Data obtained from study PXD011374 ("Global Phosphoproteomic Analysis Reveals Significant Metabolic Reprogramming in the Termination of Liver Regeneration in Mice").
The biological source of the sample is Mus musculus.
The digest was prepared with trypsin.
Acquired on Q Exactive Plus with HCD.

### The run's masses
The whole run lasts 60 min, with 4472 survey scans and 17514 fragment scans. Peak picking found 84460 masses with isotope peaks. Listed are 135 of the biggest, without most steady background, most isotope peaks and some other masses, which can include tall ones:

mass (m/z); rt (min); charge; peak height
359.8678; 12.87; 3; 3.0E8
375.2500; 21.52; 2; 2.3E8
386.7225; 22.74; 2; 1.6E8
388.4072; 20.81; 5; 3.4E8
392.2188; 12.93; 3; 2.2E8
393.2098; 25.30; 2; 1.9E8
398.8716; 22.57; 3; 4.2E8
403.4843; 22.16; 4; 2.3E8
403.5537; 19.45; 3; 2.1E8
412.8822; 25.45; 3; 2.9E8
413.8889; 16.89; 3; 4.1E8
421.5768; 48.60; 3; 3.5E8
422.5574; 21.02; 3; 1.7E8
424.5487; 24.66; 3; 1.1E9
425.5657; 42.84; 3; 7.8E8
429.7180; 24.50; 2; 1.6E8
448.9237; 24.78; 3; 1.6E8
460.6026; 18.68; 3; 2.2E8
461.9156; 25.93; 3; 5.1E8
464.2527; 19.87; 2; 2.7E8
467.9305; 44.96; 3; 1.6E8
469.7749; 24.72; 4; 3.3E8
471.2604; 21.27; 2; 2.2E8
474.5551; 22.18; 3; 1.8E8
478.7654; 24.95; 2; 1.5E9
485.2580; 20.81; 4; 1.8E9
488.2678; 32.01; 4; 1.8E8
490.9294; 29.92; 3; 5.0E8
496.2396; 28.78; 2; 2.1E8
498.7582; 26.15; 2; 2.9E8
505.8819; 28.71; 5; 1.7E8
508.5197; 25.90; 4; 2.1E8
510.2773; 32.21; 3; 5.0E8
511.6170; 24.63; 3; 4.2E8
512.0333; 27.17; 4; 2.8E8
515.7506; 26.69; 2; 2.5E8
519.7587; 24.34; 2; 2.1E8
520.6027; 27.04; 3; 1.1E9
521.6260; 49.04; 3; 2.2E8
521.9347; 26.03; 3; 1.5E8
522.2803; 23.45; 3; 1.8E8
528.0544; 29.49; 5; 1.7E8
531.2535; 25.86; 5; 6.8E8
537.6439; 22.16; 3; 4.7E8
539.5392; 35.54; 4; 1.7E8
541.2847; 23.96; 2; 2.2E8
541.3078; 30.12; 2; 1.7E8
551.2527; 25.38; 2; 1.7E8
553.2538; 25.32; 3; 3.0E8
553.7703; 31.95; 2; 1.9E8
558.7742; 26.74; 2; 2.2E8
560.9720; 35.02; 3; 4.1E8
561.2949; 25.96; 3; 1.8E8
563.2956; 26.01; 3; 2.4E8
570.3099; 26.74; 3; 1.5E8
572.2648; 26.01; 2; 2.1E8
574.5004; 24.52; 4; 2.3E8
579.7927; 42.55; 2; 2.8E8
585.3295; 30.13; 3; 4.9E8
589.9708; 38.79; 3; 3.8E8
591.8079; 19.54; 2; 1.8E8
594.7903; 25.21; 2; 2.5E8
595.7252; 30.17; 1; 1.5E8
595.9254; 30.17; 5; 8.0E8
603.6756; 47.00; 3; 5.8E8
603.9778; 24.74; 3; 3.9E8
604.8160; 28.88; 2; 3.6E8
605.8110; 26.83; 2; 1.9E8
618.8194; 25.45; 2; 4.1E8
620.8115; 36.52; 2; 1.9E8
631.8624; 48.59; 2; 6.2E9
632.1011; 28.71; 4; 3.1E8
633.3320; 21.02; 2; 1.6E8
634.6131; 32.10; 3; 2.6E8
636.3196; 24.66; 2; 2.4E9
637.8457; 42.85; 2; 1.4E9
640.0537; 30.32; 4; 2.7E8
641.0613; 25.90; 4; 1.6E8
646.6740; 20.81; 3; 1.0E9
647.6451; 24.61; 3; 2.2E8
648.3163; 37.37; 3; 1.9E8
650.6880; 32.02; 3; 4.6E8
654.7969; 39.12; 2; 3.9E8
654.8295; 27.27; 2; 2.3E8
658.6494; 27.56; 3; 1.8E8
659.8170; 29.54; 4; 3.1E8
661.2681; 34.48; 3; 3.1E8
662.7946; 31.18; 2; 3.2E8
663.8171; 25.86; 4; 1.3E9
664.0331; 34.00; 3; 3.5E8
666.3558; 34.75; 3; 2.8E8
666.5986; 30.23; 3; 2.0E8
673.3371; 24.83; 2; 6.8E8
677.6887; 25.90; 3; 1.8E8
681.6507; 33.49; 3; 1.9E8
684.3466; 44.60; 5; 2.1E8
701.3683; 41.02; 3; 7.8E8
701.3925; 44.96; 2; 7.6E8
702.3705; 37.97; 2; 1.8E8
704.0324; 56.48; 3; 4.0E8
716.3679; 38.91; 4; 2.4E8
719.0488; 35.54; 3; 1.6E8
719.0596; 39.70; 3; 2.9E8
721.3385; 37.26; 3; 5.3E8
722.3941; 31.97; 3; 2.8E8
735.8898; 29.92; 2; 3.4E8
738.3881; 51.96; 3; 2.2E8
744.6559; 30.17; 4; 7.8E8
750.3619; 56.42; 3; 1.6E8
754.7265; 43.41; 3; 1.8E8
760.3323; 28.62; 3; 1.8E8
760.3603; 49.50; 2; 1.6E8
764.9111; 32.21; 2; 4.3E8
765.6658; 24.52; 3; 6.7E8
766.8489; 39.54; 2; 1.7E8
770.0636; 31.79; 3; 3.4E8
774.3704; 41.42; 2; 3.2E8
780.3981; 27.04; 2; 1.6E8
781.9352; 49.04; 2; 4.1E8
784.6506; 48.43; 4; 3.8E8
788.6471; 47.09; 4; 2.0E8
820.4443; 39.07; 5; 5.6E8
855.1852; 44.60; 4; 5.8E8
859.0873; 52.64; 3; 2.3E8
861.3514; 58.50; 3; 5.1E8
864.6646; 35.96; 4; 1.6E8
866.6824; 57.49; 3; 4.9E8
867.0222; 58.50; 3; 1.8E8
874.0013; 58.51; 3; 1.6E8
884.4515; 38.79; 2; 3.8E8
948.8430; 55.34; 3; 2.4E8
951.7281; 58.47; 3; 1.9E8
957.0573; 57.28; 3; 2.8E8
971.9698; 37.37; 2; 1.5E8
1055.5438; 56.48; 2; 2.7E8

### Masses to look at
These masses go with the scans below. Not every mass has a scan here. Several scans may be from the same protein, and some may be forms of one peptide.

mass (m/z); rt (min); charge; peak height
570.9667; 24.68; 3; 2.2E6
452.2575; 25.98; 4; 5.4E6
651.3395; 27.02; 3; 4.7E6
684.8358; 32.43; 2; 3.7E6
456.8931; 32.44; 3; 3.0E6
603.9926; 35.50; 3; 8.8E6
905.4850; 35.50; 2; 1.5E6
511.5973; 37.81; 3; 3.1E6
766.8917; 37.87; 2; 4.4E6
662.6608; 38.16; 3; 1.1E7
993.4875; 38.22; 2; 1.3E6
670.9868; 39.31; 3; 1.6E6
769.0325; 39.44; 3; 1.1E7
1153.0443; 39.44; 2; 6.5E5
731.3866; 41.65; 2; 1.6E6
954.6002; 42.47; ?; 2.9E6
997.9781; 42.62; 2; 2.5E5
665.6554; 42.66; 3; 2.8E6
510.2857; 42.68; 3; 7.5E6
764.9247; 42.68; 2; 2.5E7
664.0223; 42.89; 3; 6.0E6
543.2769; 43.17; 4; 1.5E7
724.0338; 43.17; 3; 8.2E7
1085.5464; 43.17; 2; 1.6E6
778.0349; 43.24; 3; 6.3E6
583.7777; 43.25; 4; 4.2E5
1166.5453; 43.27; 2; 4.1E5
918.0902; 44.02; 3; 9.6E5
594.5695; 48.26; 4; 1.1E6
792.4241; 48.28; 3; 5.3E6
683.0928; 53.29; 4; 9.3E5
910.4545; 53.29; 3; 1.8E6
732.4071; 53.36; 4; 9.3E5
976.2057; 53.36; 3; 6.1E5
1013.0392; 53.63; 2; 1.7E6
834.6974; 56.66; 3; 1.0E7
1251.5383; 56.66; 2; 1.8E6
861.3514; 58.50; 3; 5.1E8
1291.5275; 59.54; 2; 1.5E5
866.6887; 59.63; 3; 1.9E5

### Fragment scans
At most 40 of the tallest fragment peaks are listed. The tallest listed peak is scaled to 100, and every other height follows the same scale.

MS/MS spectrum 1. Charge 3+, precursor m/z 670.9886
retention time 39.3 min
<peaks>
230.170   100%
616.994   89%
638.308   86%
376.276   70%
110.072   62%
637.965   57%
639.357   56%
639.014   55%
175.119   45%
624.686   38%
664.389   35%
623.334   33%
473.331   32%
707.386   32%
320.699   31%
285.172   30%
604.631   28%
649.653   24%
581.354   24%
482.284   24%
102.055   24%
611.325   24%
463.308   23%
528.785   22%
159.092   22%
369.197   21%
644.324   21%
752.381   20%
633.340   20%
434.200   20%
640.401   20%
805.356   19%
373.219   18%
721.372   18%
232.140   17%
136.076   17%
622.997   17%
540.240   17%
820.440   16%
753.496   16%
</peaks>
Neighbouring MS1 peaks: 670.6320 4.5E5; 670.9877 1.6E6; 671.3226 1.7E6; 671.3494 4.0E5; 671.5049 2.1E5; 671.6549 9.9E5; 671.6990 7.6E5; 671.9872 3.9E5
Assigned peaks: 175.119 is y1; 232.140 is y2; 369.197 is y3; 482.284 is y4; 581.354 is y5; 434.200 is b5++; 664.389 is y6-CH4SO; 285.172 is b3-H3PO4++; 540.240 is b7-H2O++; 649.653 is prec-CH4SO+++; 102.055 is imm. E; 110.072 is imm. H; 159.092 is imm. W; 230.170 is intact tag
Suggested sequence: [TMT6plex]-RNS[Phospho]AEETWM[Oxidation]VIHGR
Confidence: confident, 99%

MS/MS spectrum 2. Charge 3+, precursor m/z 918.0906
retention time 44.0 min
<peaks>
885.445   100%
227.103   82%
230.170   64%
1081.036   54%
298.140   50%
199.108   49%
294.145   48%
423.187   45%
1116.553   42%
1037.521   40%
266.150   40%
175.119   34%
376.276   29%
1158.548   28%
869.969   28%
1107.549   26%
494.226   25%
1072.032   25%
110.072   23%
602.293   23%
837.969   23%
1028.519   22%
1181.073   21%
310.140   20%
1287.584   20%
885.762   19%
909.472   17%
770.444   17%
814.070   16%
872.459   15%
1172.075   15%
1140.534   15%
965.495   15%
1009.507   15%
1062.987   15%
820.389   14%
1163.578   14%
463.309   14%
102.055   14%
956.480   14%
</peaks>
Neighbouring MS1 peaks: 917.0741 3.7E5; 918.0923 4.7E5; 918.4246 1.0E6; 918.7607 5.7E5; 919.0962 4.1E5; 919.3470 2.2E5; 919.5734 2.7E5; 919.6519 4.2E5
Assigned peaks: 175.119 is y1; 602.293 is y4; 885.445 is y7; 1158.548 is y10; 1287.584 is y11; 872.459 is y13++; 965.495 is y15++; 1037.521 is y17++; 1081.036 is y18++; 1116.553 is y19++; 1181.073 is y20++; 1140.534 is y10-H2O; 956.480 is y15-H2O++; 1028.519 is y17-H2O++; 1072.032 is y18-H2O++; 1107.549 is y19-H2O++; 1172.075 is y20-H2O++; 294.145 is b3-H3PO4; 423.187 is b4-H3PO4; 494.226 is b5-H3PO4; 199.108 is int PE-CO; 227.103 is int PE; 298.140 is int PEA; 102.055 is imm. E; 230.170 is intact tag
Suggested sequence: [Acetyl]-AT[Phospho]PEASGSGEK[TMT6plex]VEGSEPSVTYYR
Confidence: confident, 99%

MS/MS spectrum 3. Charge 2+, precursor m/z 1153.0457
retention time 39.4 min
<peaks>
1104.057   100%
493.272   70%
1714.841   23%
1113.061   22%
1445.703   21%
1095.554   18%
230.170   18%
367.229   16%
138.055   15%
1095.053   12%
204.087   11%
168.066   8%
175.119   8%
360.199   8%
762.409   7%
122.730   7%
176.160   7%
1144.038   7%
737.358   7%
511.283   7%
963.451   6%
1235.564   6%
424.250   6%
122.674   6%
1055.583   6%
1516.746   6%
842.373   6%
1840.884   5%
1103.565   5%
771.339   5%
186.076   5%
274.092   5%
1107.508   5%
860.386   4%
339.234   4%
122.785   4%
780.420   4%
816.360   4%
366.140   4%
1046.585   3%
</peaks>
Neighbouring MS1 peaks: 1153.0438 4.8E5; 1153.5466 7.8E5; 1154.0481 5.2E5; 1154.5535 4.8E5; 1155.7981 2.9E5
Assigned peaks: 175.119 is y1; 360.199 is y3; 737.358 is y6; 963.451 is y8; 1107.508 is y10; 1235.564 is y12; 1445.703 is y14; 1516.746 is y15; 1714.841 is y17; 367.229 is b1; 424.250 is b2; 860.386 is b6; 1840.884 is y19-H3PO4; 493.272 is b3-H3PO4; 771.339 is b5-H2O; 762.409 is b6-H3PO4; 842.373 is b6-H2O; 339.234 is a1; 1104.057 is prec-H3PO4++; 1144.038 is prec-H2O++; 230.170 is intact tag
Suggested sequence: [TMT6plex]-HGS[Phospho]PTAPIGAGSPEFTEQGR
Confidence: confident, 98%

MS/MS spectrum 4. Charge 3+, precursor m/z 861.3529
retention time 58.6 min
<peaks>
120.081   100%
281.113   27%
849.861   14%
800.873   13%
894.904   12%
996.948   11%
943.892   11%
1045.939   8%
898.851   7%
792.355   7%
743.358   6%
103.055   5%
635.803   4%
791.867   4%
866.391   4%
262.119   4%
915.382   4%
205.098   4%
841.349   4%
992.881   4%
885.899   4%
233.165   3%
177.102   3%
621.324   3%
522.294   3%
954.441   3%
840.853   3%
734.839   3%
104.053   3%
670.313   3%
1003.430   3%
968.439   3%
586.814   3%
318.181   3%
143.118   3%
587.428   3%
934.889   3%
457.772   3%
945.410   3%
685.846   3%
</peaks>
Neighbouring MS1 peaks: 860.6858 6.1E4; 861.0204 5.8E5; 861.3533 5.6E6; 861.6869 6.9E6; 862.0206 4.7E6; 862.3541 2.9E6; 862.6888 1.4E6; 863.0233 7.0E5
Assigned peaks: 281.113 is y2; 587.428 is b1; 635.803 is b6++; 898.851 is b10++; 992.881 is b12++; 457.772 is b4-H3PO4++; 522.294 is b5-H3PO4++; 586.814 is b6-H3PO4++; 670.313 is b7-H3PO4++; 734.839 is b8-H3PO4++; 792.355 is b9-H3PO4++; 849.861 is b10-H3PO4++; 915.382 is b11-H3PO4++; 943.892 is b12-H3PO4++; 1045.939 is b14-H3PO4++; 177.102 is int GF-CO; 205.098 is int GF; 262.119 is int GFG; 318.181 is int FGL; 104.053 is imm. M; 120.081 is imm. F
Suggested sequence: [TMT6plex]-K[TMT6plex]EES[Phospho]EES[Phospho]EDDMGFGLFD
Confidence: confident, 99%

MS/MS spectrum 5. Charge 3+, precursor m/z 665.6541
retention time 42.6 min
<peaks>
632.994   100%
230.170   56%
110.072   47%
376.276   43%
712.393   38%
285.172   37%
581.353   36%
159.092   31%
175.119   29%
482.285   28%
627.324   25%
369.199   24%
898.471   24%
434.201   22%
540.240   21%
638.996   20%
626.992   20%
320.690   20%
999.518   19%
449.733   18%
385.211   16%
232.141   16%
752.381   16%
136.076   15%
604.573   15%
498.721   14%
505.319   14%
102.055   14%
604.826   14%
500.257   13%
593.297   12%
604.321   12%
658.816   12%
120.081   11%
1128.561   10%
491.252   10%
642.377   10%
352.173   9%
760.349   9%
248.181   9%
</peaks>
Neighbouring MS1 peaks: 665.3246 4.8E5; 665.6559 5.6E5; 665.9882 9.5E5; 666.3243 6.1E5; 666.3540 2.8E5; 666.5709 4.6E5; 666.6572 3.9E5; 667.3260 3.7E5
Relative to scan 1, the neutral mass is about 16.00 Da lighter. Recurring here: scan 1's b5++, y1, y2, y3, y4 and y5.
Assigned peaks: 175.119 is y1; 232.141 is y2; 369.199 is y3; 482.285 is y4; 581.353 is y5; 712.393 is y6; 898.471 is y7; 999.518 is y8; 1128.561 is y9; 434.201 is b5++; 498.721 is b6++; 352.173 is y3-NH3; 285.172 is b3-H3PO4++; 320.690 is b4-H3PO4++; 385.211 is b5-H3PO4++; 540.240 is b7-H2O++; 593.297 is b8-H3PO4++; 658.816 is b9-H3PO4++; 632.994 is prec-H3PO4+++; 102.055 is imm. E; 110.072 is imm. H; 159.092 is imm. W; 230.170 is intact tag
Suggested sequence: [TMT6plex]-RNS[Phospho]AEETWMVIHGR
Confidence: confident, 99%

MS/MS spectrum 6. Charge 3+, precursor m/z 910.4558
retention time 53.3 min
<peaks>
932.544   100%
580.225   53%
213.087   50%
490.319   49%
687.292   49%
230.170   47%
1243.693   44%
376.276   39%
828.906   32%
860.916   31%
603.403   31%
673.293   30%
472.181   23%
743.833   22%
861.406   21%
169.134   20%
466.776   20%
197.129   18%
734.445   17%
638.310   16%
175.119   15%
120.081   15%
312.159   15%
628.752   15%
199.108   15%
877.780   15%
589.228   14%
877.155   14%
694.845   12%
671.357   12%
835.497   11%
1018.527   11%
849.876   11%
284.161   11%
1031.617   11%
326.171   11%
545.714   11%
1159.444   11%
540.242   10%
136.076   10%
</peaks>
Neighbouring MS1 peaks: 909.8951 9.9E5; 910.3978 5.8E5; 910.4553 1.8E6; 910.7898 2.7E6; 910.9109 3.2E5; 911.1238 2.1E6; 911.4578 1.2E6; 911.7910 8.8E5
Assigned peaks: 376.276 is y1; 490.319 is y2; 603.403 is y3; 734.445 is y4; 835.497 is y5; 932.544 is y6; 466.776 is y6++; 1031.617 is y7; 1243.693 is y9; 472.181 is b5++; 545.714 is b6++; 589.228 is b7++; 687.292 is b9++; 743.833 is b10++; 849.876 is b12++; 1159.444 is b7-H2O; 540.242 is b7-H3PO4++; 580.225 is b7-H2O++; 628.752 is b8-H2O++; 638.310 is b9-H3PO4++; 694.845 is b10-H3PO4++; 169.134 is int PV-CO; 197.129 is int PV; 199.108 is int PT; 213.087 is int PD; 284.161 is int SPV; 326.171 is int LPD; 120.081 is imm. F; 230.170 is intact tag
Suggested sequence: [TMT6plex]-RC[Carbamidomethyl]S[Phospho]DDFSPVLPDVPTMINK[TMT6plex]
Confidence: fairly confident, 95%

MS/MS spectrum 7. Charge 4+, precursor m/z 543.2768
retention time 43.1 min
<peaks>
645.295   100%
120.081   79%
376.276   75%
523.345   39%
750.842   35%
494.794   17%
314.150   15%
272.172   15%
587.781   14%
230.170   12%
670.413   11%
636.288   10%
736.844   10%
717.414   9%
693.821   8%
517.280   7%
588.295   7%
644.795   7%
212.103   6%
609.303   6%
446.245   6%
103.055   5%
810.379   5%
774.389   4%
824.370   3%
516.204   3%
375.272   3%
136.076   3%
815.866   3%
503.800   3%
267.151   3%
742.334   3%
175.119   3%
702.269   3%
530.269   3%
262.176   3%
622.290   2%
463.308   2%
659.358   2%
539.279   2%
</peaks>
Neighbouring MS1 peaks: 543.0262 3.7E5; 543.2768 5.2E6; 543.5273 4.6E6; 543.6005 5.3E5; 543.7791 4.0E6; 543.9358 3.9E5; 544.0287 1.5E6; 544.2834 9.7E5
Assigned peaks: 376.276 is y1; 523.345 is y2; 262.176 is y2++; 670.413 is y3; 446.245 is b2; 517.280 is b3; 659.358 is b5; 774.389 is b6; 530.269 is b8++; 587.781 is b9++; 645.295 is b10++; 693.821 is b11++; 750.842 is b12++; 824.370 is b13++; 636.288 is b10-H2O++; 742.334 is b12-NH3++; 815.866 is b13-NH3++; 212.103 is int PN; 516.204 is int DRED; 120.081 is imm. F; 230.170 is intact tag
Suggested sequence: [TMT6plex]-SEAAADREDDPNFFK[TMT6plex]
Confidence: confident, 99%

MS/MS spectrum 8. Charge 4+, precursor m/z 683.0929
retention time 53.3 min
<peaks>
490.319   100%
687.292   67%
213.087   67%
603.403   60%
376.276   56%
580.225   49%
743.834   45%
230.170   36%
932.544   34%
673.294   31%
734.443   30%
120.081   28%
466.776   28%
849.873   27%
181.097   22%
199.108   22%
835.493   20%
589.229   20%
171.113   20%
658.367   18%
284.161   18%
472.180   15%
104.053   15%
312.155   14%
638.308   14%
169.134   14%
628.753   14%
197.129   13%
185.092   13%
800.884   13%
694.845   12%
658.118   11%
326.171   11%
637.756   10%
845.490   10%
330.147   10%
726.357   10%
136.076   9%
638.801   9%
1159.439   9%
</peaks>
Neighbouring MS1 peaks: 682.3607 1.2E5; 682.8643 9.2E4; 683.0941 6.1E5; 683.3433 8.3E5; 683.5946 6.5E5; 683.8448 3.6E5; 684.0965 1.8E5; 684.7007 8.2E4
Same neutral mass as scan 6, at another charge and at about the same time. Shared peaks include scan 6's b12++, y1, y2, y3, y4, y5, y6 and y6++.
Assigned peaks: 376.276 is y1; 490.319 is y2; 603.403 is y3; 734.443 is y4; 835.493 is y5; 932.544 is y6; 466.776 is y6++; 472.180 is b5++; 589.229 is b7++; 637.756 is b8++; 687.292 is b9++; 743.834 is b10++; 849.873 is b12++; 1159.439 is b7-H2O; 580.225 is b7-H2O++; 628.753 is b8-H2O++; 638.308 is b9-H3PO4++; 694.845 is b10-H3PO4++; 800.884 is b12-H3PO4++; 169.134 is int PV-CO; 171.113 is int PT-CO; 181.097 is int PT-H2O; 185.092 is int SP; 197.129 is int PV; 199.108 is int PT; 213.087 is int PD; 284.161 is int SPV; 312.155 is int PDV; 326.171 is int LPD; 330.147 is int PTM; 104.053 is imm. M; 120.081 is imm. F; 230.170 is intact tag
Suggested sequence: [TMT6plex]-RC[Carbamidomethyl]S[Phospho]DDFSPVLPDVPTMINK[TMT6plex]
Confidence: leaning, 75%
Alternative assignments: [TMT6plex]-RC[Carbamidomethyl]SDDFS[Phospho]PVLPDVPTMINK[TMT6plex] [doubtful, 25%]
Same sequence; the site is what is uncertain.

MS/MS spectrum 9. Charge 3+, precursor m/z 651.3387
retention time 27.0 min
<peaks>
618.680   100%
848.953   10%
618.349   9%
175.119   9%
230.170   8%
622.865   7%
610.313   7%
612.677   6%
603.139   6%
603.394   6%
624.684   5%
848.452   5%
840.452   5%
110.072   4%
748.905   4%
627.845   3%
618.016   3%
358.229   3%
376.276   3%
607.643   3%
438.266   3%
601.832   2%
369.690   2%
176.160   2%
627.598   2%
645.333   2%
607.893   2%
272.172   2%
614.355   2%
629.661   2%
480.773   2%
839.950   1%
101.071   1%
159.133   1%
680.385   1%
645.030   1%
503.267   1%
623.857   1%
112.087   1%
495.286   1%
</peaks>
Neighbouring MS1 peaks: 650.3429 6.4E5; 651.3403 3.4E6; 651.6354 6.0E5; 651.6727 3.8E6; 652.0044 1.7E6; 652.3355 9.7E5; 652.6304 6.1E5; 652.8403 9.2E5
Assigned peaks: 175.119 is y1; 358.229 is b1; 495.286 is b2; 610.313 is b3; 369.690 is b4++; 622.865 is y9-H3PO4++; 748.905 is y11-H3PO4++; 840.452 is b11-H3PO4++; 618.680 is prec-H3PO4+++; 645.333 is prec-H2O+++; 101.071 is imm. Q; 110.072 is imm. H; 112.087 is imm. R-NH3; 230.170 is intact tag
Suggested sequence: [TMT6plex]-QHDQVSK[TMT6plex]IS[Phospho]SER
Confidence: doubtful, 35%
Alternative assignments: [TMT6plex]-QHDQVS[Phospho]K[TMT6plex]ISSER [doubtful, 30%]; [TMT6plex]-QHDQVSK[TMT6plex]ISS[Phospho]ER [doubtful, 25%]
Same sequence; the site is what is uncertain.

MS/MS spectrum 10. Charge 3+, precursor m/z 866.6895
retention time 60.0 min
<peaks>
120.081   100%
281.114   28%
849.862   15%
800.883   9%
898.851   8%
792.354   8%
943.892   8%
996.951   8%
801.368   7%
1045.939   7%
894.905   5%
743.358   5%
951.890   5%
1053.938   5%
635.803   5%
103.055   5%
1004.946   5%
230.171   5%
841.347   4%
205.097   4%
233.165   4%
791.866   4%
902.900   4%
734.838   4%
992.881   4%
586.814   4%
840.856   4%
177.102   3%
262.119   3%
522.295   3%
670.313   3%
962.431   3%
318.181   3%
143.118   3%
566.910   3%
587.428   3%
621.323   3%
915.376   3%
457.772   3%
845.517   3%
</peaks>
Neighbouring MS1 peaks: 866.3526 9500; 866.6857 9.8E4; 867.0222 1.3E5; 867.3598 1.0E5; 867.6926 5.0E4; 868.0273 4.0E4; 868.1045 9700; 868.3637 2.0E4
Relative to scan 4, the neutral mass is about 16.01 Da heavier. The peaks in common include scan 4's b1, b6++, b10++ and y2.
Assigned peaks: 281.114 is y2; 587.428 is b1; 845.517 is b3; 635.803 is b6++; 898.851 is b10++; 457.772 is b4-H3PO4++; 522.295 is b5-H3PO4++; 586.814 is b6-H3PO4++; 670.313 is b7-H3PO4++; 734.838 is b8-H3PO4++; 792.354 is b9-H3PO4++; 849.862 is b10-H3PO4++; 951.890 is b12-H3PO4++; 1053.938 is b14-H3PO4++; 177.102 is int GF-CO; 205.097 is int GF; 262.119 is int GFG; 318.181 is int FGL; 120.081 is imm. F; 230.171 is intact tag
Suggested sequence: [TMT6plex]-K[TMT6plex]EES[Phospho]EES[Phospho]EDDM[Oxidation]GFGLFD
Confidence: fairly confident, 90%

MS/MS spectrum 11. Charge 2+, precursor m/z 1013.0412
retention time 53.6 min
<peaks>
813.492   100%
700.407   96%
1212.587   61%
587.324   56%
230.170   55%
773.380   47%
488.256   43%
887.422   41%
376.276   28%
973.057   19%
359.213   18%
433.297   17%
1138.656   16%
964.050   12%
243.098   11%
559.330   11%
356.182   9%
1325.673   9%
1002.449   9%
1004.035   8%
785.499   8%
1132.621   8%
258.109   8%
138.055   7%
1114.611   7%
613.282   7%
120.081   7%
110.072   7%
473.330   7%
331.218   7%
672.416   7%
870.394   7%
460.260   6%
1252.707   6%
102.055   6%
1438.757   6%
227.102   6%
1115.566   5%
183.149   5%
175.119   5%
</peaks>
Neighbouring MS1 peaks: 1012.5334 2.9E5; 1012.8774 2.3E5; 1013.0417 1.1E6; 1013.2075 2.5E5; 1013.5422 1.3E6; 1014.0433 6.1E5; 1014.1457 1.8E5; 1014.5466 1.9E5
Assigned peaks: 376.276 is y1; 433.297 is y2; 773.380 is y4; 887.422 is y5; 1002.449 is y6; 1212.587 is y8; 1325.673 is y9; 1438.757 is y10; 359.213 is b1; 488.256 is b2; 587.324 is b3; 700.407 is b4; 813.492 is b5; 1138.656 is b8; 1252.707 is b9; 870.394 is y5-NH3; 331.218 is a1; 460.260 is a2; 559.330 is a3; 672.416 is a4; 785.499 is a5; 964.050 is prec-H3PO4++; 1004.035 is prec-H2O++; 102.055 is imm. E; 230.170 is intact tag
Suggested sequence: [TMT6plex]-EEVLLPLDNPY[Phospho]GK[TMT6plex]
Confidence: confident, 99%

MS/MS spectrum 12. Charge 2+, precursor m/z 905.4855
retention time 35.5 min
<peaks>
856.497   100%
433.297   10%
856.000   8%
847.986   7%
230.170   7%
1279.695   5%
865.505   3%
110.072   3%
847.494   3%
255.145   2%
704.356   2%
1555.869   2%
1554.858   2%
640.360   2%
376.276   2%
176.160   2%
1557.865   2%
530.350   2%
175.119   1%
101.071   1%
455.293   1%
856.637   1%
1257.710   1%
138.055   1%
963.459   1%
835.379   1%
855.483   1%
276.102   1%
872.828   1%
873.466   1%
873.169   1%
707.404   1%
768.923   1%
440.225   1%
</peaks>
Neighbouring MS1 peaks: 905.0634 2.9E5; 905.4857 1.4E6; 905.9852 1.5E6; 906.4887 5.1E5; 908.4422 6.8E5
Assigned peaks: 376.276 is y1; 433.297 is y2; 1257.710 is y10; 707.404 is y11++; 455.293 is b2-H3PO4; 1279.695 is b10-H3PO4; 640.360 is b10-H3PO4++; 856.497 is prec-H3PO4++; 101.071 is imm. Q; 230.170 is intact tag
Suggested sequence: [TMT6plex]-S[Phospho]RPLNAVSQDGK[TMT6plex]
Confidence: fairly confident, 90%

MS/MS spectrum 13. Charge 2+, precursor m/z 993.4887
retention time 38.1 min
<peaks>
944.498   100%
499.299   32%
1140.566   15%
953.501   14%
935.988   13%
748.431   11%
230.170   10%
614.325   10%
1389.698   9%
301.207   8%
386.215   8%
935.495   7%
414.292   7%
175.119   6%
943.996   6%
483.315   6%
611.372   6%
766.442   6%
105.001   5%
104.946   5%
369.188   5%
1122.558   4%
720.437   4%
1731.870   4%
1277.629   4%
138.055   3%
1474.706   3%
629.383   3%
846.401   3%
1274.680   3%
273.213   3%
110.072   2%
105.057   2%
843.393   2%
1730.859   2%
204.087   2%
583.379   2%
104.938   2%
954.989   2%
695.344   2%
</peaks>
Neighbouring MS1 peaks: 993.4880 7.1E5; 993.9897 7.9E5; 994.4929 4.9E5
Assigned peaks: 175.119 is y1; 386.215 is y3; 499.299 is y4; 614.325 is y5; 843.393 is y7; 1140.566 is y10; 1277.629 is y11; 301.207 is b1; 414.292 is b2; 846.401 is b5; 369.188 is y3-NH3; 1122.558 is y10-H2O; 1474.706 is y13-H3PO4; 483.315 is b3-H3PO4; 611.372 is b4-H3PO4; 748.431 is b5-H3PO4; 1274.680 is b10-H3PO4; 1389.698 is b11-H3PO4; 273.213 is a1; 944.498 is prec-H3PO4++; 110.072 is imm. H; 230.170 is intact tag
Suggested sequence: [TMT6plex]-ALS[Phospho]QHPTVNDDLPNR
Confidence: confident, 99%

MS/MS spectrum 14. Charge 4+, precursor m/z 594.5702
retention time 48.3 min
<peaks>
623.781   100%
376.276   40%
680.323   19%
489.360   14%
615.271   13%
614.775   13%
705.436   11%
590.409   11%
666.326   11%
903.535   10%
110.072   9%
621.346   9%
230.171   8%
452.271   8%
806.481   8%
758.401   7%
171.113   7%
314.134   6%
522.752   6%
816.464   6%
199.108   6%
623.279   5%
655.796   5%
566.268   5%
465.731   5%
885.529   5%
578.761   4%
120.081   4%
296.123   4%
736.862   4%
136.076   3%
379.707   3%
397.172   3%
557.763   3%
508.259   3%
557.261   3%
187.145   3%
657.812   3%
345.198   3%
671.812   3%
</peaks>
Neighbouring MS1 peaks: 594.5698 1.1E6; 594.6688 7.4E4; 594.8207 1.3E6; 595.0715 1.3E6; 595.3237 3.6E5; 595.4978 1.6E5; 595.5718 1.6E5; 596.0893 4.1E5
Assigned peaks: 376.276 is y1; 489.360 is y2; 590.409 is y3; 705.436 is y4; 806.481 is y5; 903.535 is y6; 452.271 is y6++; 345.198 is b1; 508.259 is b2; 621.346 is b3; 758.401 is b4; 379.707 is b4++; 465.731 is b6++; 522.752 is b7++; 566.268 is b8++; 623.781 is b9++; 680.323 is b10++; 736.862 is b11++; 885.529 is y6-H2O; 557.261 is b8-H2O++; 614.775 is b9-H2O++; 615.271 is b9-NH3++; 671.812 is b10-NH3++; 171.113 is int PT-CO; 199.108 is int PT; 296.123 is int PTD-H2O; 314.134 is int PTD; 110.072 is imm. H; 136.076 is imm. Y; 230.171 is intact tag; 557.763 is b8-H2O++ isotope
Suggested sequence: [TMT6plex]-DYLHGDNSDIIPTDTIK[TMT6plex]
Confidence: confident, 99%

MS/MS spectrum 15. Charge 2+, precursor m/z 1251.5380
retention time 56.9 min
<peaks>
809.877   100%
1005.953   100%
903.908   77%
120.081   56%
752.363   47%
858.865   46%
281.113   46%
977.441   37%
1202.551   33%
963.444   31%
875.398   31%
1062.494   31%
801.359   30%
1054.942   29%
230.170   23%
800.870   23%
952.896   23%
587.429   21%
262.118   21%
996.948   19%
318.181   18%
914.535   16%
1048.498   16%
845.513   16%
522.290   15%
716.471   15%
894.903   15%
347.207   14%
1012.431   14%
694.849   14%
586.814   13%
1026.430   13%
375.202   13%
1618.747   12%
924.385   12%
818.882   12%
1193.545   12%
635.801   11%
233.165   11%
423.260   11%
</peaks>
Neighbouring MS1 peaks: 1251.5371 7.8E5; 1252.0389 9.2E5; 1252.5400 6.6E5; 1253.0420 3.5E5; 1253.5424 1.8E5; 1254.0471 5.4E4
Against scan 4, this peptide measures about 79.98 Da lighter. The peaks in common include that scan's b1 and y2. Moved by the same mass, divided by the ion's charge: scan 4's b10++ to 858.865, b12++ to 952.896.
Assigned peaks: 281.113 is y2; 587.429 is b1; 716.471 is b2; 845.513 is b3; 801.359 is b9++; 858.865 is b10++; 924.385 is b11++; 952.896 is b12++; 1026.430 is b13++; 1054.942 is b14++; 914.535 is b4-H3PO4; 694.849 is b8-H3PO4++; 752.363 is b9-H3PO4++; 1618.747 is b10-H3PO4; 809.877 is b10-H3PO4++; 875.398 is b11-H3PO4++; 903.908 is b12-H3PO4++; 977.441 is b13-H3PO4++; 1005.953 is b14-H3PO4++; 1062.494 is b15-H3PO4++; 1202.551 is prec-H3PO4++; 262.118 is int GFG; 318.181 is int FGL; 375.202 is int GFGL; 120.081 is imm. F; 230.170 is intact tag
Suggested sequence: [TMT6plex]-K[TMT6plex]EES[Phospho]EESEDDMGFGLFD
Confidence: confident, 99%

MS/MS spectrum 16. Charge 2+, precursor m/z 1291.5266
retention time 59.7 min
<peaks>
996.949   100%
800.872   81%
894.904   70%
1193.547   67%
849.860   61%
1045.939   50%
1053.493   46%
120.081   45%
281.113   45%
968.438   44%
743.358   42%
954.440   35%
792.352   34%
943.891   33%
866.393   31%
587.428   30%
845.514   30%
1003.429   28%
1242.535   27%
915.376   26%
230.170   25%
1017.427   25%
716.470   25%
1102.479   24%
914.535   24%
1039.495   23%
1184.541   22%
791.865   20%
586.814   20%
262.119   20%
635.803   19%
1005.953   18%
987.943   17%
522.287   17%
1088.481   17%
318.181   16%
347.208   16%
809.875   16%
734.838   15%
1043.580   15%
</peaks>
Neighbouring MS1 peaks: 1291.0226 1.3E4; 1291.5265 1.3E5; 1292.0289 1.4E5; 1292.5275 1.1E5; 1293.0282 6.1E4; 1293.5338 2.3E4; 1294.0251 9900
Relative to scan 15, this peptide measures about 79.98 Da heavier. Shared peaks include scan 15's b1, b2, b3 and y2.
Assigned peaks: 281.113 is y2; 587.428 is b1; 716.470 is b2; 845.514 is b3; 914.535 is b4-H3PO4; 1043.580 is b5-H3PO4; 734.838 is b8-H3PO4++; 792.352 is b9-H3PO4++; 849.860 is b10-H3PO4++; 915.376 is b11-H3PO4++; 943.891 is b12-H3PO4++; 1017.427 is b13-H3PO4++; 1045.939 is b14-H3PO4++; 1102.479 is b15-H3PO4++; 1242.535 is prec-H3PO4++; 262.119 is int GFG; 318.181 is int FGL; 120.081 is imm. F; 230.170 is intact tag
Suggested sequence: [TMT6plex]-K[TMT6plex]EES[Phospho]EES[Phospho]EDDMGFGLFD
Confidence: confident, 99%

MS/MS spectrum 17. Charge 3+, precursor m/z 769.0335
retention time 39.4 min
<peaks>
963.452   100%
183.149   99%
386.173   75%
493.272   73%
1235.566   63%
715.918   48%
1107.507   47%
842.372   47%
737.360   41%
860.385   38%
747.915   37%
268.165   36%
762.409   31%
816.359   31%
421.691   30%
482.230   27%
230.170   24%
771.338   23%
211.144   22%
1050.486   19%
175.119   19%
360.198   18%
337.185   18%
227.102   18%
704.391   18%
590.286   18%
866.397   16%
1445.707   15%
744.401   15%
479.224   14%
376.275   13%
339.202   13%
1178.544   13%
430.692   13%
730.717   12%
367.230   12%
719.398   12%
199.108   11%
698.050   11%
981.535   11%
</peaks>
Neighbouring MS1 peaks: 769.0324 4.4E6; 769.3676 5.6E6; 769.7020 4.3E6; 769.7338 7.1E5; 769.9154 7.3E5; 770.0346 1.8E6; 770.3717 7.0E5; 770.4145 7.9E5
The same neutral mass as scan 3, at another charge and at about the same time. Recurring here: that scan's b6, y1, y3, y6, y8, y10, y12 and y14.
Assigned peaks: 175.119 is y1; 360.198 is y3; 590.286 is y5; 737.360 is y6; 866.397 is y7; 963.452 is y8; 482.230 is y8++; 1050.486 is y9; 1107.507 is y10; 1178.544 is y11; 1235.566 is y12; 1445.707 is y14; 367.230 is b1; 860.385 is b6; 430.692 is b6++; 479.224 is b7++; 493.272 is b3-H3PO4; 771.338 is b5-H2O; 386.173 is b5-H2O++; 762.409 is b6-H3PO4; 842.372 is b6-H2O; 421.691 is b6-H2O++; 183.149 is int PI-CO; 199.108 is int PT; 211.144 is int PI; 227.102 is int PE; 268.165 is int PIG; 339.202 is int APIG; 230.170 is intact tag
Suggested sequence: [TMT6plex]-HGS[Phospho]PTAPIGAGSPEFTEQGR
Confidence: confident, 99%

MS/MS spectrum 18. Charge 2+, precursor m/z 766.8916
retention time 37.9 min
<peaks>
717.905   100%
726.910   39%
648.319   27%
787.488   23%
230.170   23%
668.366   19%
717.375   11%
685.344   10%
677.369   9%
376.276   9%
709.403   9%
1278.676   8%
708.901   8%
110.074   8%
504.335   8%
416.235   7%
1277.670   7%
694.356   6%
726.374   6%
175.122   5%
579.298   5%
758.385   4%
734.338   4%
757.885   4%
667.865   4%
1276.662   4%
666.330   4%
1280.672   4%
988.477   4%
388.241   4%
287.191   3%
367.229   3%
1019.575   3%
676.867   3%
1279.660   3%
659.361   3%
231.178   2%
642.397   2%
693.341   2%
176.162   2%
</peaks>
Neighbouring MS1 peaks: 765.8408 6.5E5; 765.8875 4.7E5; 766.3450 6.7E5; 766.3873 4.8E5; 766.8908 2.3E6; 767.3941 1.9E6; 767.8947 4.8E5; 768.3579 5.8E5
Assigned peaks: 376.276 is y1; 504.335 is y2; 787.488 is y5; 287.191 is b1; 416.235 is b2; 579.298 is b3; 1019.575 is y7-H3PO4; 648.319 is b4-H3PO4; 388.241 is a2; 717.905 is prec-H3PO4++; 757.885 is prec-H2O++; 758.385 is prec-NH3++; 230.170 is intact tag
Suggested sequence: [TMT6plex]-GEYS[Phospho]PSVQK[TMT6plex]
Confidence: confident, 98%

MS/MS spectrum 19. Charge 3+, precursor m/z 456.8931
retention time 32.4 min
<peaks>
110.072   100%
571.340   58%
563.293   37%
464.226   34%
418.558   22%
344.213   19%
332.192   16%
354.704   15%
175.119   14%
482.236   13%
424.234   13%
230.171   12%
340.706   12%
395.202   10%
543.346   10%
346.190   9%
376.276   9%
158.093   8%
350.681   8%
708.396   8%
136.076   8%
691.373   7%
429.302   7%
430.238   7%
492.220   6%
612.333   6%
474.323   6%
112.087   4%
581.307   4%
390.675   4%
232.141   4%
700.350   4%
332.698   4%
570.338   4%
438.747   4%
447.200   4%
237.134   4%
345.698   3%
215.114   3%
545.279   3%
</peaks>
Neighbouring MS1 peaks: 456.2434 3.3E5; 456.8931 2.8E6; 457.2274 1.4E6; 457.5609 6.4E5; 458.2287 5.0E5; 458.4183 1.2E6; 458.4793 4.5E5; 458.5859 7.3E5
Assigned peaks: 175.119 is y1; 232.141 is y2; 395.202 is y3; 344.213 is b1; 571.340 is b3; 708.396 is b4; 354.704 is b4++; 158.093 is y1-NH3; 215.114 is y2-NH3; 464.226 is y4-H3PO4; 563.293 is y5-H3PO4; 700.350 is y6-H3PO4; 350.681 is y6-H3PO4++; 691.373 is b4-NH3; 345.698 is b4-H2O++; 346.190 is b4-NH3++; 438.747 is b6-H3PO4++; 429.302 is a2; 543.346 is a3; 424.234 is prec-H3PO4+++; 237.134 is int HV; 110.072 is imm. H; 112.087 is imm. R-NH3; 136.076 is imm. Y; 230.171 is intact tag
Suggested sequence: [TMT6plex]-NLNHVS[Phospho]YGR
Confidence: confident, 99%

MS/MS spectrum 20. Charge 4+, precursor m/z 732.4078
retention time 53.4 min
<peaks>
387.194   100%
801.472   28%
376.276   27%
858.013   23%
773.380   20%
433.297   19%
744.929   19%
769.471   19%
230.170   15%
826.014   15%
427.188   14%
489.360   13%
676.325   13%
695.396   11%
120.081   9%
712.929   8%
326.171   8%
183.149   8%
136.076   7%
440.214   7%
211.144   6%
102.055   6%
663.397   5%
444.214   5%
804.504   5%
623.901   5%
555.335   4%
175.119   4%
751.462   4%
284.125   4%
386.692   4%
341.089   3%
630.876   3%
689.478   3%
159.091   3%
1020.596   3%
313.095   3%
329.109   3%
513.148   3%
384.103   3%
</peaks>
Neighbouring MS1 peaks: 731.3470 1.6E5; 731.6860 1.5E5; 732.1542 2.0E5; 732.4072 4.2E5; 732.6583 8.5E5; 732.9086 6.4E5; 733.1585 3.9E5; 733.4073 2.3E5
Against scan 11, this peptide measures about 901.53 Da heavier. Shared peaks include scan 11's y1, y2 and y4.
Assigned peaks: 376.276 is y1; 433.297 is y2; 676.325 is y3; 773.380 is y4; 387.194 is y4++; 444.214 is y5++; 630.876 is b7++; 695.396 is b8++; 744.929 is b9++; 801.472 is b10++; 858.013 is b11++; 1020.596 is b14++; 183.149 is int LP-CO; 211.144 is int LP; 313.095 is int PY[Phospho]-CO; 326.171 is int PLD; 341.089 is int PY[Phospho]; 440.214 is int PLDN; 102.055 is imm. E; 136.076 is imm. Y; 230.170 is intact tag
Suggested sequence: [TMT6plex]-M[Oxidation]GLINK[TMT6plex]EEVLLPLDNPY[Phospho]GK[TMT6plex]
Confidence: confident, 99%

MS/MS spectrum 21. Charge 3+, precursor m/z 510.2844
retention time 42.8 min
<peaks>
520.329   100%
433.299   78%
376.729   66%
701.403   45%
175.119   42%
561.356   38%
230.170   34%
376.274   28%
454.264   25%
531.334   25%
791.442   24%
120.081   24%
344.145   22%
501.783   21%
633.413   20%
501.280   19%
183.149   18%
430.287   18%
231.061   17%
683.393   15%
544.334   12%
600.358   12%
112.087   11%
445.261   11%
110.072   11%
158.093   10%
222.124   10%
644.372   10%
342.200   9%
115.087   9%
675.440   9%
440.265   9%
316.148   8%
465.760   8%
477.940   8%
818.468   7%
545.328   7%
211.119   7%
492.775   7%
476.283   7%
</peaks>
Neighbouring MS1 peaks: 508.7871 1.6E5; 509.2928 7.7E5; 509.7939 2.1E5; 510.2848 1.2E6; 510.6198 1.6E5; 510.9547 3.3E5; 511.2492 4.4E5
Assigned peaks: 376.274 is y1; 433.299 is y2; 520.329 is y3; 633.413 is y4; 430.287 is b2; 531.334 is b3; 600.358 is b4-H2O; 701.403 is b5-H3PO4; 230.170 is intact tag
Suggested sequence: [TMT6plex]-SITST[Phospho]PLSGK[TMT6plex]
Confidence: tentative, 55%
Alternative assignments: [TMT6plex]-SITS[Phospho]TPLSGK[TMT6plex] [tentative, 45%]
Same sequence; the site is what is uncertain.

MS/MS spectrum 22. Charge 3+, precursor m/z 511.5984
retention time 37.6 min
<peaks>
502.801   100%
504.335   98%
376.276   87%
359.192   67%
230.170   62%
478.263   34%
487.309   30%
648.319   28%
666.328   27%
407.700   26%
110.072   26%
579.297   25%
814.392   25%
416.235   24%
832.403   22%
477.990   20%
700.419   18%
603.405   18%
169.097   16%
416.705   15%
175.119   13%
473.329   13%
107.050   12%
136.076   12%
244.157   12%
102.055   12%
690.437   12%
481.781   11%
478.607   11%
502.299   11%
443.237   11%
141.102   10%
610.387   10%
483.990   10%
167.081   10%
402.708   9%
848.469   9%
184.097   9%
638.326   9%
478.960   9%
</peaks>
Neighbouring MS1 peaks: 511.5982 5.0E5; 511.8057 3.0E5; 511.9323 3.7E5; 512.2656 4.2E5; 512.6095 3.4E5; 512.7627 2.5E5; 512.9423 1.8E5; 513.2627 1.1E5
Same neutral mass as scan 18, at another charge and at about the same time. Recurring here: scan 18's b2, b3, y1 and y2.
Assigned peaks: 376.276 is y1; 504.335 is y2; 603.405 is y3; 690.437 is y4; 416.235 is b2; 579.297 is b3; 487.309 is y2-NH3; 244.157 is y2-NH3++; 648.319 is b4-H3PO4; 832.403 is b6-H3PO4; 102.055 is imm. E; 136.076 is imm. Y; 230.170 is intact tag
Suggested sequence: [TMT6plex]-GEYS[Phospho]PSVQK[TMT6plex]
Confidence: leaning, 75%
Alternative assignments: [TMT6plex]-GEYSPS[Phospho]VQK[TMT6plex] [doubtful, 25%]
Same sequence; the site is what is uncertain.

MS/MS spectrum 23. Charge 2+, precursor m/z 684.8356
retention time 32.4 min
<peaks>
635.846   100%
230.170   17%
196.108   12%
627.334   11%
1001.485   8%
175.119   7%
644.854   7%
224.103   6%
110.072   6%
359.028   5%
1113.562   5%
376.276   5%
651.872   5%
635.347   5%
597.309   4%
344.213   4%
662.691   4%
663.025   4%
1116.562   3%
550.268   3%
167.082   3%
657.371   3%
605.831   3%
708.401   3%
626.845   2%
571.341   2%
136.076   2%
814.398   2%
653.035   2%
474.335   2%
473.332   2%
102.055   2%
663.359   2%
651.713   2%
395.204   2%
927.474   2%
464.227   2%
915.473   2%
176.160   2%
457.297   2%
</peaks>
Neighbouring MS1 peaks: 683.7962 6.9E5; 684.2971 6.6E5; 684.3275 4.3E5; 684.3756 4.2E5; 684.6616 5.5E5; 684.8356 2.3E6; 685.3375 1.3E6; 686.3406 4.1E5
The same neutral mass as scan 19, at another charge and at about the same time. Shared peaks include that scan's b1, b3, b4, y1 and y3.
Assigned peaks: 175.119 is y1; 395.204 is y3; 344.213 is b1; 457.297 is b2; 571.341 is b3; 708.401 is b4; 464.227 is y4-H3PO4; 814.398 is y7-H3PO4; 927.474 is y8-H3PO4; 635.846 is prec-H3PO4++; 110.072 is imm. H; 136.076 is imm. Y; 230.170 is intact tag
Suggested sequence: [TMT6plex]-NLNHVS[Phospho]YGR
Confidence: confident, 99%

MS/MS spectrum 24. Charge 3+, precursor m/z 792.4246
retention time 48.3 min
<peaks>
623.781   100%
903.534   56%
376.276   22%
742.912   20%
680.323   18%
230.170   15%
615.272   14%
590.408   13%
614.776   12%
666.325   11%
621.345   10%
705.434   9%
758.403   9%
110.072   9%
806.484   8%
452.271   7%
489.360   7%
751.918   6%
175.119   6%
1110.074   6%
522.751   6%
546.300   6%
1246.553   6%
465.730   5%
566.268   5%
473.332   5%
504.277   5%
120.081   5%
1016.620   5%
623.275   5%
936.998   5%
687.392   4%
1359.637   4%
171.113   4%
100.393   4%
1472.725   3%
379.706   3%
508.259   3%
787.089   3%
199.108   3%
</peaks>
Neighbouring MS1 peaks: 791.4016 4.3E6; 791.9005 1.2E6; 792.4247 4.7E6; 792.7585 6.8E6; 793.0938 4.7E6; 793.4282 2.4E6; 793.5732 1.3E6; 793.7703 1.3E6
Same neutral mass as scan 14, at another charge and at about the same time. The peaks in common include that scan's b10++, y1, y2, y3, y4, y5, y6 and y6++.
Assigned peaks: 376.276 is y1; 489.360 is y2; 590.408 is y3; 705.434 is y4; 806.484 is y5; 903.534 is y6; 452.271 is y6++; 1016.620 is y7; 508.259 is b2; 621.345 is b3; 758.403 is b4; 379.706 is b4++; 465.730 is b6++; 522.751 is b7++; 566.268 is b8++; 1246.553 is b9; 623.781 is b9++; 1359.637 is b10; 680.323 is b10++; 1472.725 is b11; 614.776 is b9-H2O++; 615.272 is b9-NH3++; 171.113 is int PT-CO; 199.108 is int PT; 110.072 is imm. H; 230.170 is intact tag
Suggested sequence: [TMT6plex]-DYLHGDNSDIIPTDTIK[TMT6plex]
Confidence: confident, 99%

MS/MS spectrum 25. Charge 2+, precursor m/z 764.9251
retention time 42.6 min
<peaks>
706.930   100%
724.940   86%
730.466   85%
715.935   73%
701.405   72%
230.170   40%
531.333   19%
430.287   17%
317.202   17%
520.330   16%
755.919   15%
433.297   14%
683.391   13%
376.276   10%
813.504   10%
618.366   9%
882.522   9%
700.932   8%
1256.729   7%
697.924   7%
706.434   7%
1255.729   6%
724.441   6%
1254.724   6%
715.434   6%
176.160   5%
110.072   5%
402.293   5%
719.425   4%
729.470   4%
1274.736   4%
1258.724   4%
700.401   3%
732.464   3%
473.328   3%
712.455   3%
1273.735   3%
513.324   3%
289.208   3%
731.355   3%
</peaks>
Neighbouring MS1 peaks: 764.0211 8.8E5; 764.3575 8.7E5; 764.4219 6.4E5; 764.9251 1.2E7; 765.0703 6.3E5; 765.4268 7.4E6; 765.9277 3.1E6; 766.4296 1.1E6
Assigned peaks: 376.276 is y1; 433.297 is y2; 520.330 is y3; 730.466 is y5; 317.202 is b1; 430.287 is b2; 531.333 is b3; 618.366 is b4; 712.455 is y5-H2O; 813.504 is y6-H3PO4; 513.324 is b3-H2O; 701.405 is b5-H3PO4; 289.208 is a1; 402.293 is a2; 715.935 is prec-H3PO4++; 755.919 is prec-H2O++; 230.170 is intact tag
Suggested sequence: [TMT6plex]-SITST[Phospho]PLSGK[TMT6plex]
Confidence: confident, 99%

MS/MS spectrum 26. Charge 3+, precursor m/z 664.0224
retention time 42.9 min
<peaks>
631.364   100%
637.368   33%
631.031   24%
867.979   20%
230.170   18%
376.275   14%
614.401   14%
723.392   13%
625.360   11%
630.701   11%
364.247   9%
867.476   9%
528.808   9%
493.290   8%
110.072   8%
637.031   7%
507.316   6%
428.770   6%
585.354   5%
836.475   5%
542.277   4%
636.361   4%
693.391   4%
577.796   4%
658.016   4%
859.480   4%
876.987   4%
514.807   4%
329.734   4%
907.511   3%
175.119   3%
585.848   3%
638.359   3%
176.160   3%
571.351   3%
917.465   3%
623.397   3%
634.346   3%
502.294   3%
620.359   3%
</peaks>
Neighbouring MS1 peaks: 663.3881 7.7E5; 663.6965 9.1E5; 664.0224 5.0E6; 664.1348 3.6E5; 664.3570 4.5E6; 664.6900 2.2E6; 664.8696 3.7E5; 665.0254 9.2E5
Assigned peaks: 376.275 is y1; 507.316 is y2; 636.361 is y3; 723.392 is y4; 836.475 is y5; 907.511 is y6; 329.734 is b2++; 542.277 is b5++; 577.796 is b6++; 364.247 is b3-H3PO4++; 428.770 is b4-H3PO4++; 493.290 is b5-H3PO4++; 528.808 is b6-H3PO4++; 585.354 is b7-H3PO4++; 693.391 is b9-H3PO4++; 631.364 is prec-H3PO4+++; 658.016 is prec-H2O+++; 230.170 is intact tag
Suggested sequence: [TMT6plex]-AK[TMT6plex]S[Phospho]EEALSEMK[TMT6plex]
Confidence: confident, 99%

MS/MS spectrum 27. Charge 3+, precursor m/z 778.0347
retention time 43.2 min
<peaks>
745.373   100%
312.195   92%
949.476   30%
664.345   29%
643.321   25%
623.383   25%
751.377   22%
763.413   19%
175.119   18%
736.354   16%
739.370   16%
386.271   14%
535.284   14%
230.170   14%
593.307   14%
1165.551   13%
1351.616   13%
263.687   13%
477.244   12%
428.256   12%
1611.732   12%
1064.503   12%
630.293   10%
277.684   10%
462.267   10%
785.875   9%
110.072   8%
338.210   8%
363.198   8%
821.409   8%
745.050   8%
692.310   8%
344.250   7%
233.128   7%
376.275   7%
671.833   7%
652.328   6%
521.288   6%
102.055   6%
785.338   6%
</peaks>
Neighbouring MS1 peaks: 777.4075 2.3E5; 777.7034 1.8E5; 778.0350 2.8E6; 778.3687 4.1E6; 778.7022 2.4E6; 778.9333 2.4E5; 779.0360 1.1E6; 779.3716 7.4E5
Assigned peaks: 175.119 is y1; 363.198 is y3; 462.267 is y4; 593.307 is y5; 664.345 is y6; 763.413 is y7; 949.476 is y9; 1064.503 is y10; 1165.551 is y11; 1351.616 is y13; 1611.732 is y15; 386.271 is b1; 277.684 is b3++; 692.310 is b10++; 785.338 is b12++; 623.383 is b4-H3PO4; 312.195 is b4-H3PO4++; 535.284 is b8-H3PO4++; 643.321 is b10-H3PO4++; 671.833 is b11-H3PO4++; 736.354 is b12-H3PO4++; 821.409 is b14-H3PO4++; 745.373 is prec-H3PO4+++; 102.055 is imm. E; 230.170 is intact tag
Suggested sequence: [TMT6plex]-RPAS[Phospho]PYGETDGEVAMVTSR
Confidence: confident, 99%

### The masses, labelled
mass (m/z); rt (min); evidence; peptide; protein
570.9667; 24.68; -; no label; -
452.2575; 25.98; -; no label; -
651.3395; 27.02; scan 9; [TMT6plex]-QHDQVSK[TMT6plex]IS[Phospho]SER (site uncertain); Rai14
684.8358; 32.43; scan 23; [TMT6plex]-NLNHVS[Phospho]YGR; Glud1
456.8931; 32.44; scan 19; [TMT6plex]-NLNHVS[Phospho]YGR; Glud1
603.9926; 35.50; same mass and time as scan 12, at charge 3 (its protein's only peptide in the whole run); [TMT6plex]-S[Phospho]RPLNAVSQDGK[TMT6plex]; Ybx3 (rests on one peptide)
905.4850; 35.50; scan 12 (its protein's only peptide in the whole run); [TMT6plex]-S[Phospho]RPLNAVSQDGK[TMT6plex]; Ybx3 (rests on one peptide)
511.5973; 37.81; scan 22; [TMT6plex]-GEYS[Phospho]PSVQK[TMT6plex] (site uncertain); Uox
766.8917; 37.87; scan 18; [TMT6plex]-GEYS[Phospho]PSVQK[TMT6plex]; Uox
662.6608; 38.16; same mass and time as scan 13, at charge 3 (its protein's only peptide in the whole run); [TMT6plex]-ALS[Phospho]QHPTVNDDLPNR; Fmo5 (rests on one peptide)
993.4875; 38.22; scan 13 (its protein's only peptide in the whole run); [TMT6plex]-ALS[Phospho]QHPTVNDDLPNR; Fmo5 (rests on one peptide)
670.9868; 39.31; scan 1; [TMT6plex]-RNS[Phospho]AEETWM[Oxidation]VIHGR; Cyb5b
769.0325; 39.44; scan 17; [TMT6plex]-HGS[Phospho]PTAPIGAGSPEFTEQGR; Plekha7
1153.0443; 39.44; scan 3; [TMT6plex]-HGS[Phospho]PTAPIGAGSPEFTEQGR; Plekha7
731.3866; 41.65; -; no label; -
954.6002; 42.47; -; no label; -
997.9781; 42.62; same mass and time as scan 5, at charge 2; [TMT6plex]-RNS[Phospho]AEETWMVIHGR; Cyb5b
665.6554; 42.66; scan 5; [TMT6plex]-RNS[Phospho]AEETWMVIHGR; Cyb5b
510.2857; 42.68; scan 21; [TMT6plex]-SITST[Phospho]PLSGK[TMT6plex] (site uncertain); Rai14
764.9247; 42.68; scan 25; [TMT6plex]-SITST[Phospho]PLSGK[TMT6plex]; Rai14
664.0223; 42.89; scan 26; [TMT6plex]-AK[TMT6plex]S[Phospho]EEALSEMK[TMT6plex]; Rai14
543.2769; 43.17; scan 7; [TMT6plex]-SEAAADREDDPNFFK[TMT6plex]; Glud1
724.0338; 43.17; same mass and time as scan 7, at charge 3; [TMT6plex]-SEAAADREDDPNFFK[TMT6plex]; Glud1
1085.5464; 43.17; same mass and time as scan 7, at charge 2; [TMT6plex]-SEAAADREDDPNFFK[TMT6plex]; Glud1
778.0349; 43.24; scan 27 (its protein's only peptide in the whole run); [TMT6plex]-RPAS[Phospho]PYGETDGEVAMVTSR; Sox5 (rests on one peptide)
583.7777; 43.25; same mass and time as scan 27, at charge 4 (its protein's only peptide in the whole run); [TMT6plex]-RPAS[Phospho]PYGETDGEVAMVTSR; Sox5 (rests on one peptide)
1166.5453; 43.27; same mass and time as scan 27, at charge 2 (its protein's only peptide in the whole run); [TMT6plex]-RPAS[Phospho]PYGETDGEVAMVTSR; Sox5 (rests on one peptide)
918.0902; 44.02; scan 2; [Acetyl]-AT[Phospho]PEASGSGEK[TMT6plex]VEGSEPSVTYYR; Cyb5b
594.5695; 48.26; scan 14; [TMT6plex]-DYLHGDNSDIIPTDTIK[TMT6plex]; Uox
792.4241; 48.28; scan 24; [TMT6plex]-DYLHGDNSDIIPTDTIK[TMT6plex]; Uox
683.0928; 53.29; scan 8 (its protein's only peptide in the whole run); [TMT6plex]-RC[Carbamidomethyl]S[Phospho]DDFSPVLPDVPTMINK[TMT6plex] (site uncertain); Zfyve16 (rests on one peptide)
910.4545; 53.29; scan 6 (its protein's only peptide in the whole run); [TMT6plex]-RC[Carbamidomethyl]S[Phospho]DDFSPVLPDVPTMINK[TMT6plex]; Zfyve16 (rests on one peptide)
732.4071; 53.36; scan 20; [TMT6plex]-M[Oxidation]GLINK[TMT6plex]EEVLLPLDNPY[Phospho]GK[TMT6plex]; Uox
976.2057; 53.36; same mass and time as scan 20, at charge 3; [TMT6plex]-M[Oxidation]GLINK[TMT6plex]EEVLLPLDNPY[Phospho]GK[TMT6plex]; Uox
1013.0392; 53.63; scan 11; [TMT6plex]-EEVLLPLDNPY[Phospho]GK[TMT6plex]; Uox
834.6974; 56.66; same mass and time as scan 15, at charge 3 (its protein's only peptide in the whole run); [TMT6plex]-K[TMT6plex]EES[Phospho]EESEDDMGFGLFD; Rplp1 (rests on one peptide)
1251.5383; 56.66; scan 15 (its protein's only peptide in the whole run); [TMT6plex]-K[TMT6plex]EES[Phospho]EESEDDMGFGLFD; Rplp1 (rests on one peptide)
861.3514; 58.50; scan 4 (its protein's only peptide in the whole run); [TMT6plex]-K[TMT6plex]EES[Phospho]EES[Phospho]EDDMGFGLFD; Rplp1 (rests on one peptide)
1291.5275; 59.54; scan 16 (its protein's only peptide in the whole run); [TMT6plex]-K[TMT6plex]EES[Phospho]EES[Phospho]EDDMGFGLFD; Rplp1 (rests on one peptide)
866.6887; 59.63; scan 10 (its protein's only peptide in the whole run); [TMT6plex]-K[TMT6plex]EES[Phospho]EES[Phospho]EDDM[Oxidation]GFGLFD; Rplp1 (rests on one peptide)

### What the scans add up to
- Scans 1, 2 and 5: 2 peptides of Cytochrome b5 type B (Cyb5b, Q9CQX2). These scans cover residues 2-24 and 31-44 of its 146 residues.
- Scans 7, 19 and 23: 2 peptides of Glutamate dehydrogenase 1, mitochondrial (Glud1, P26443). These scans cover residues 54-68 and 445-453 of its 558 residues.
- Scans 9, 21, 25 and 26: 3 peptides of Ankycorbin (Rai14, Q9EP71). These scans cover residues 255-266, 293-302 and 692-702 of its 979 residues.
- Scans 11, 14, 18, 20, 22 and 24: 4 peptides of Uricase (Uox, P25688). These scans cover residues 56-72, 228-236 and 272-290 of its 303 residues.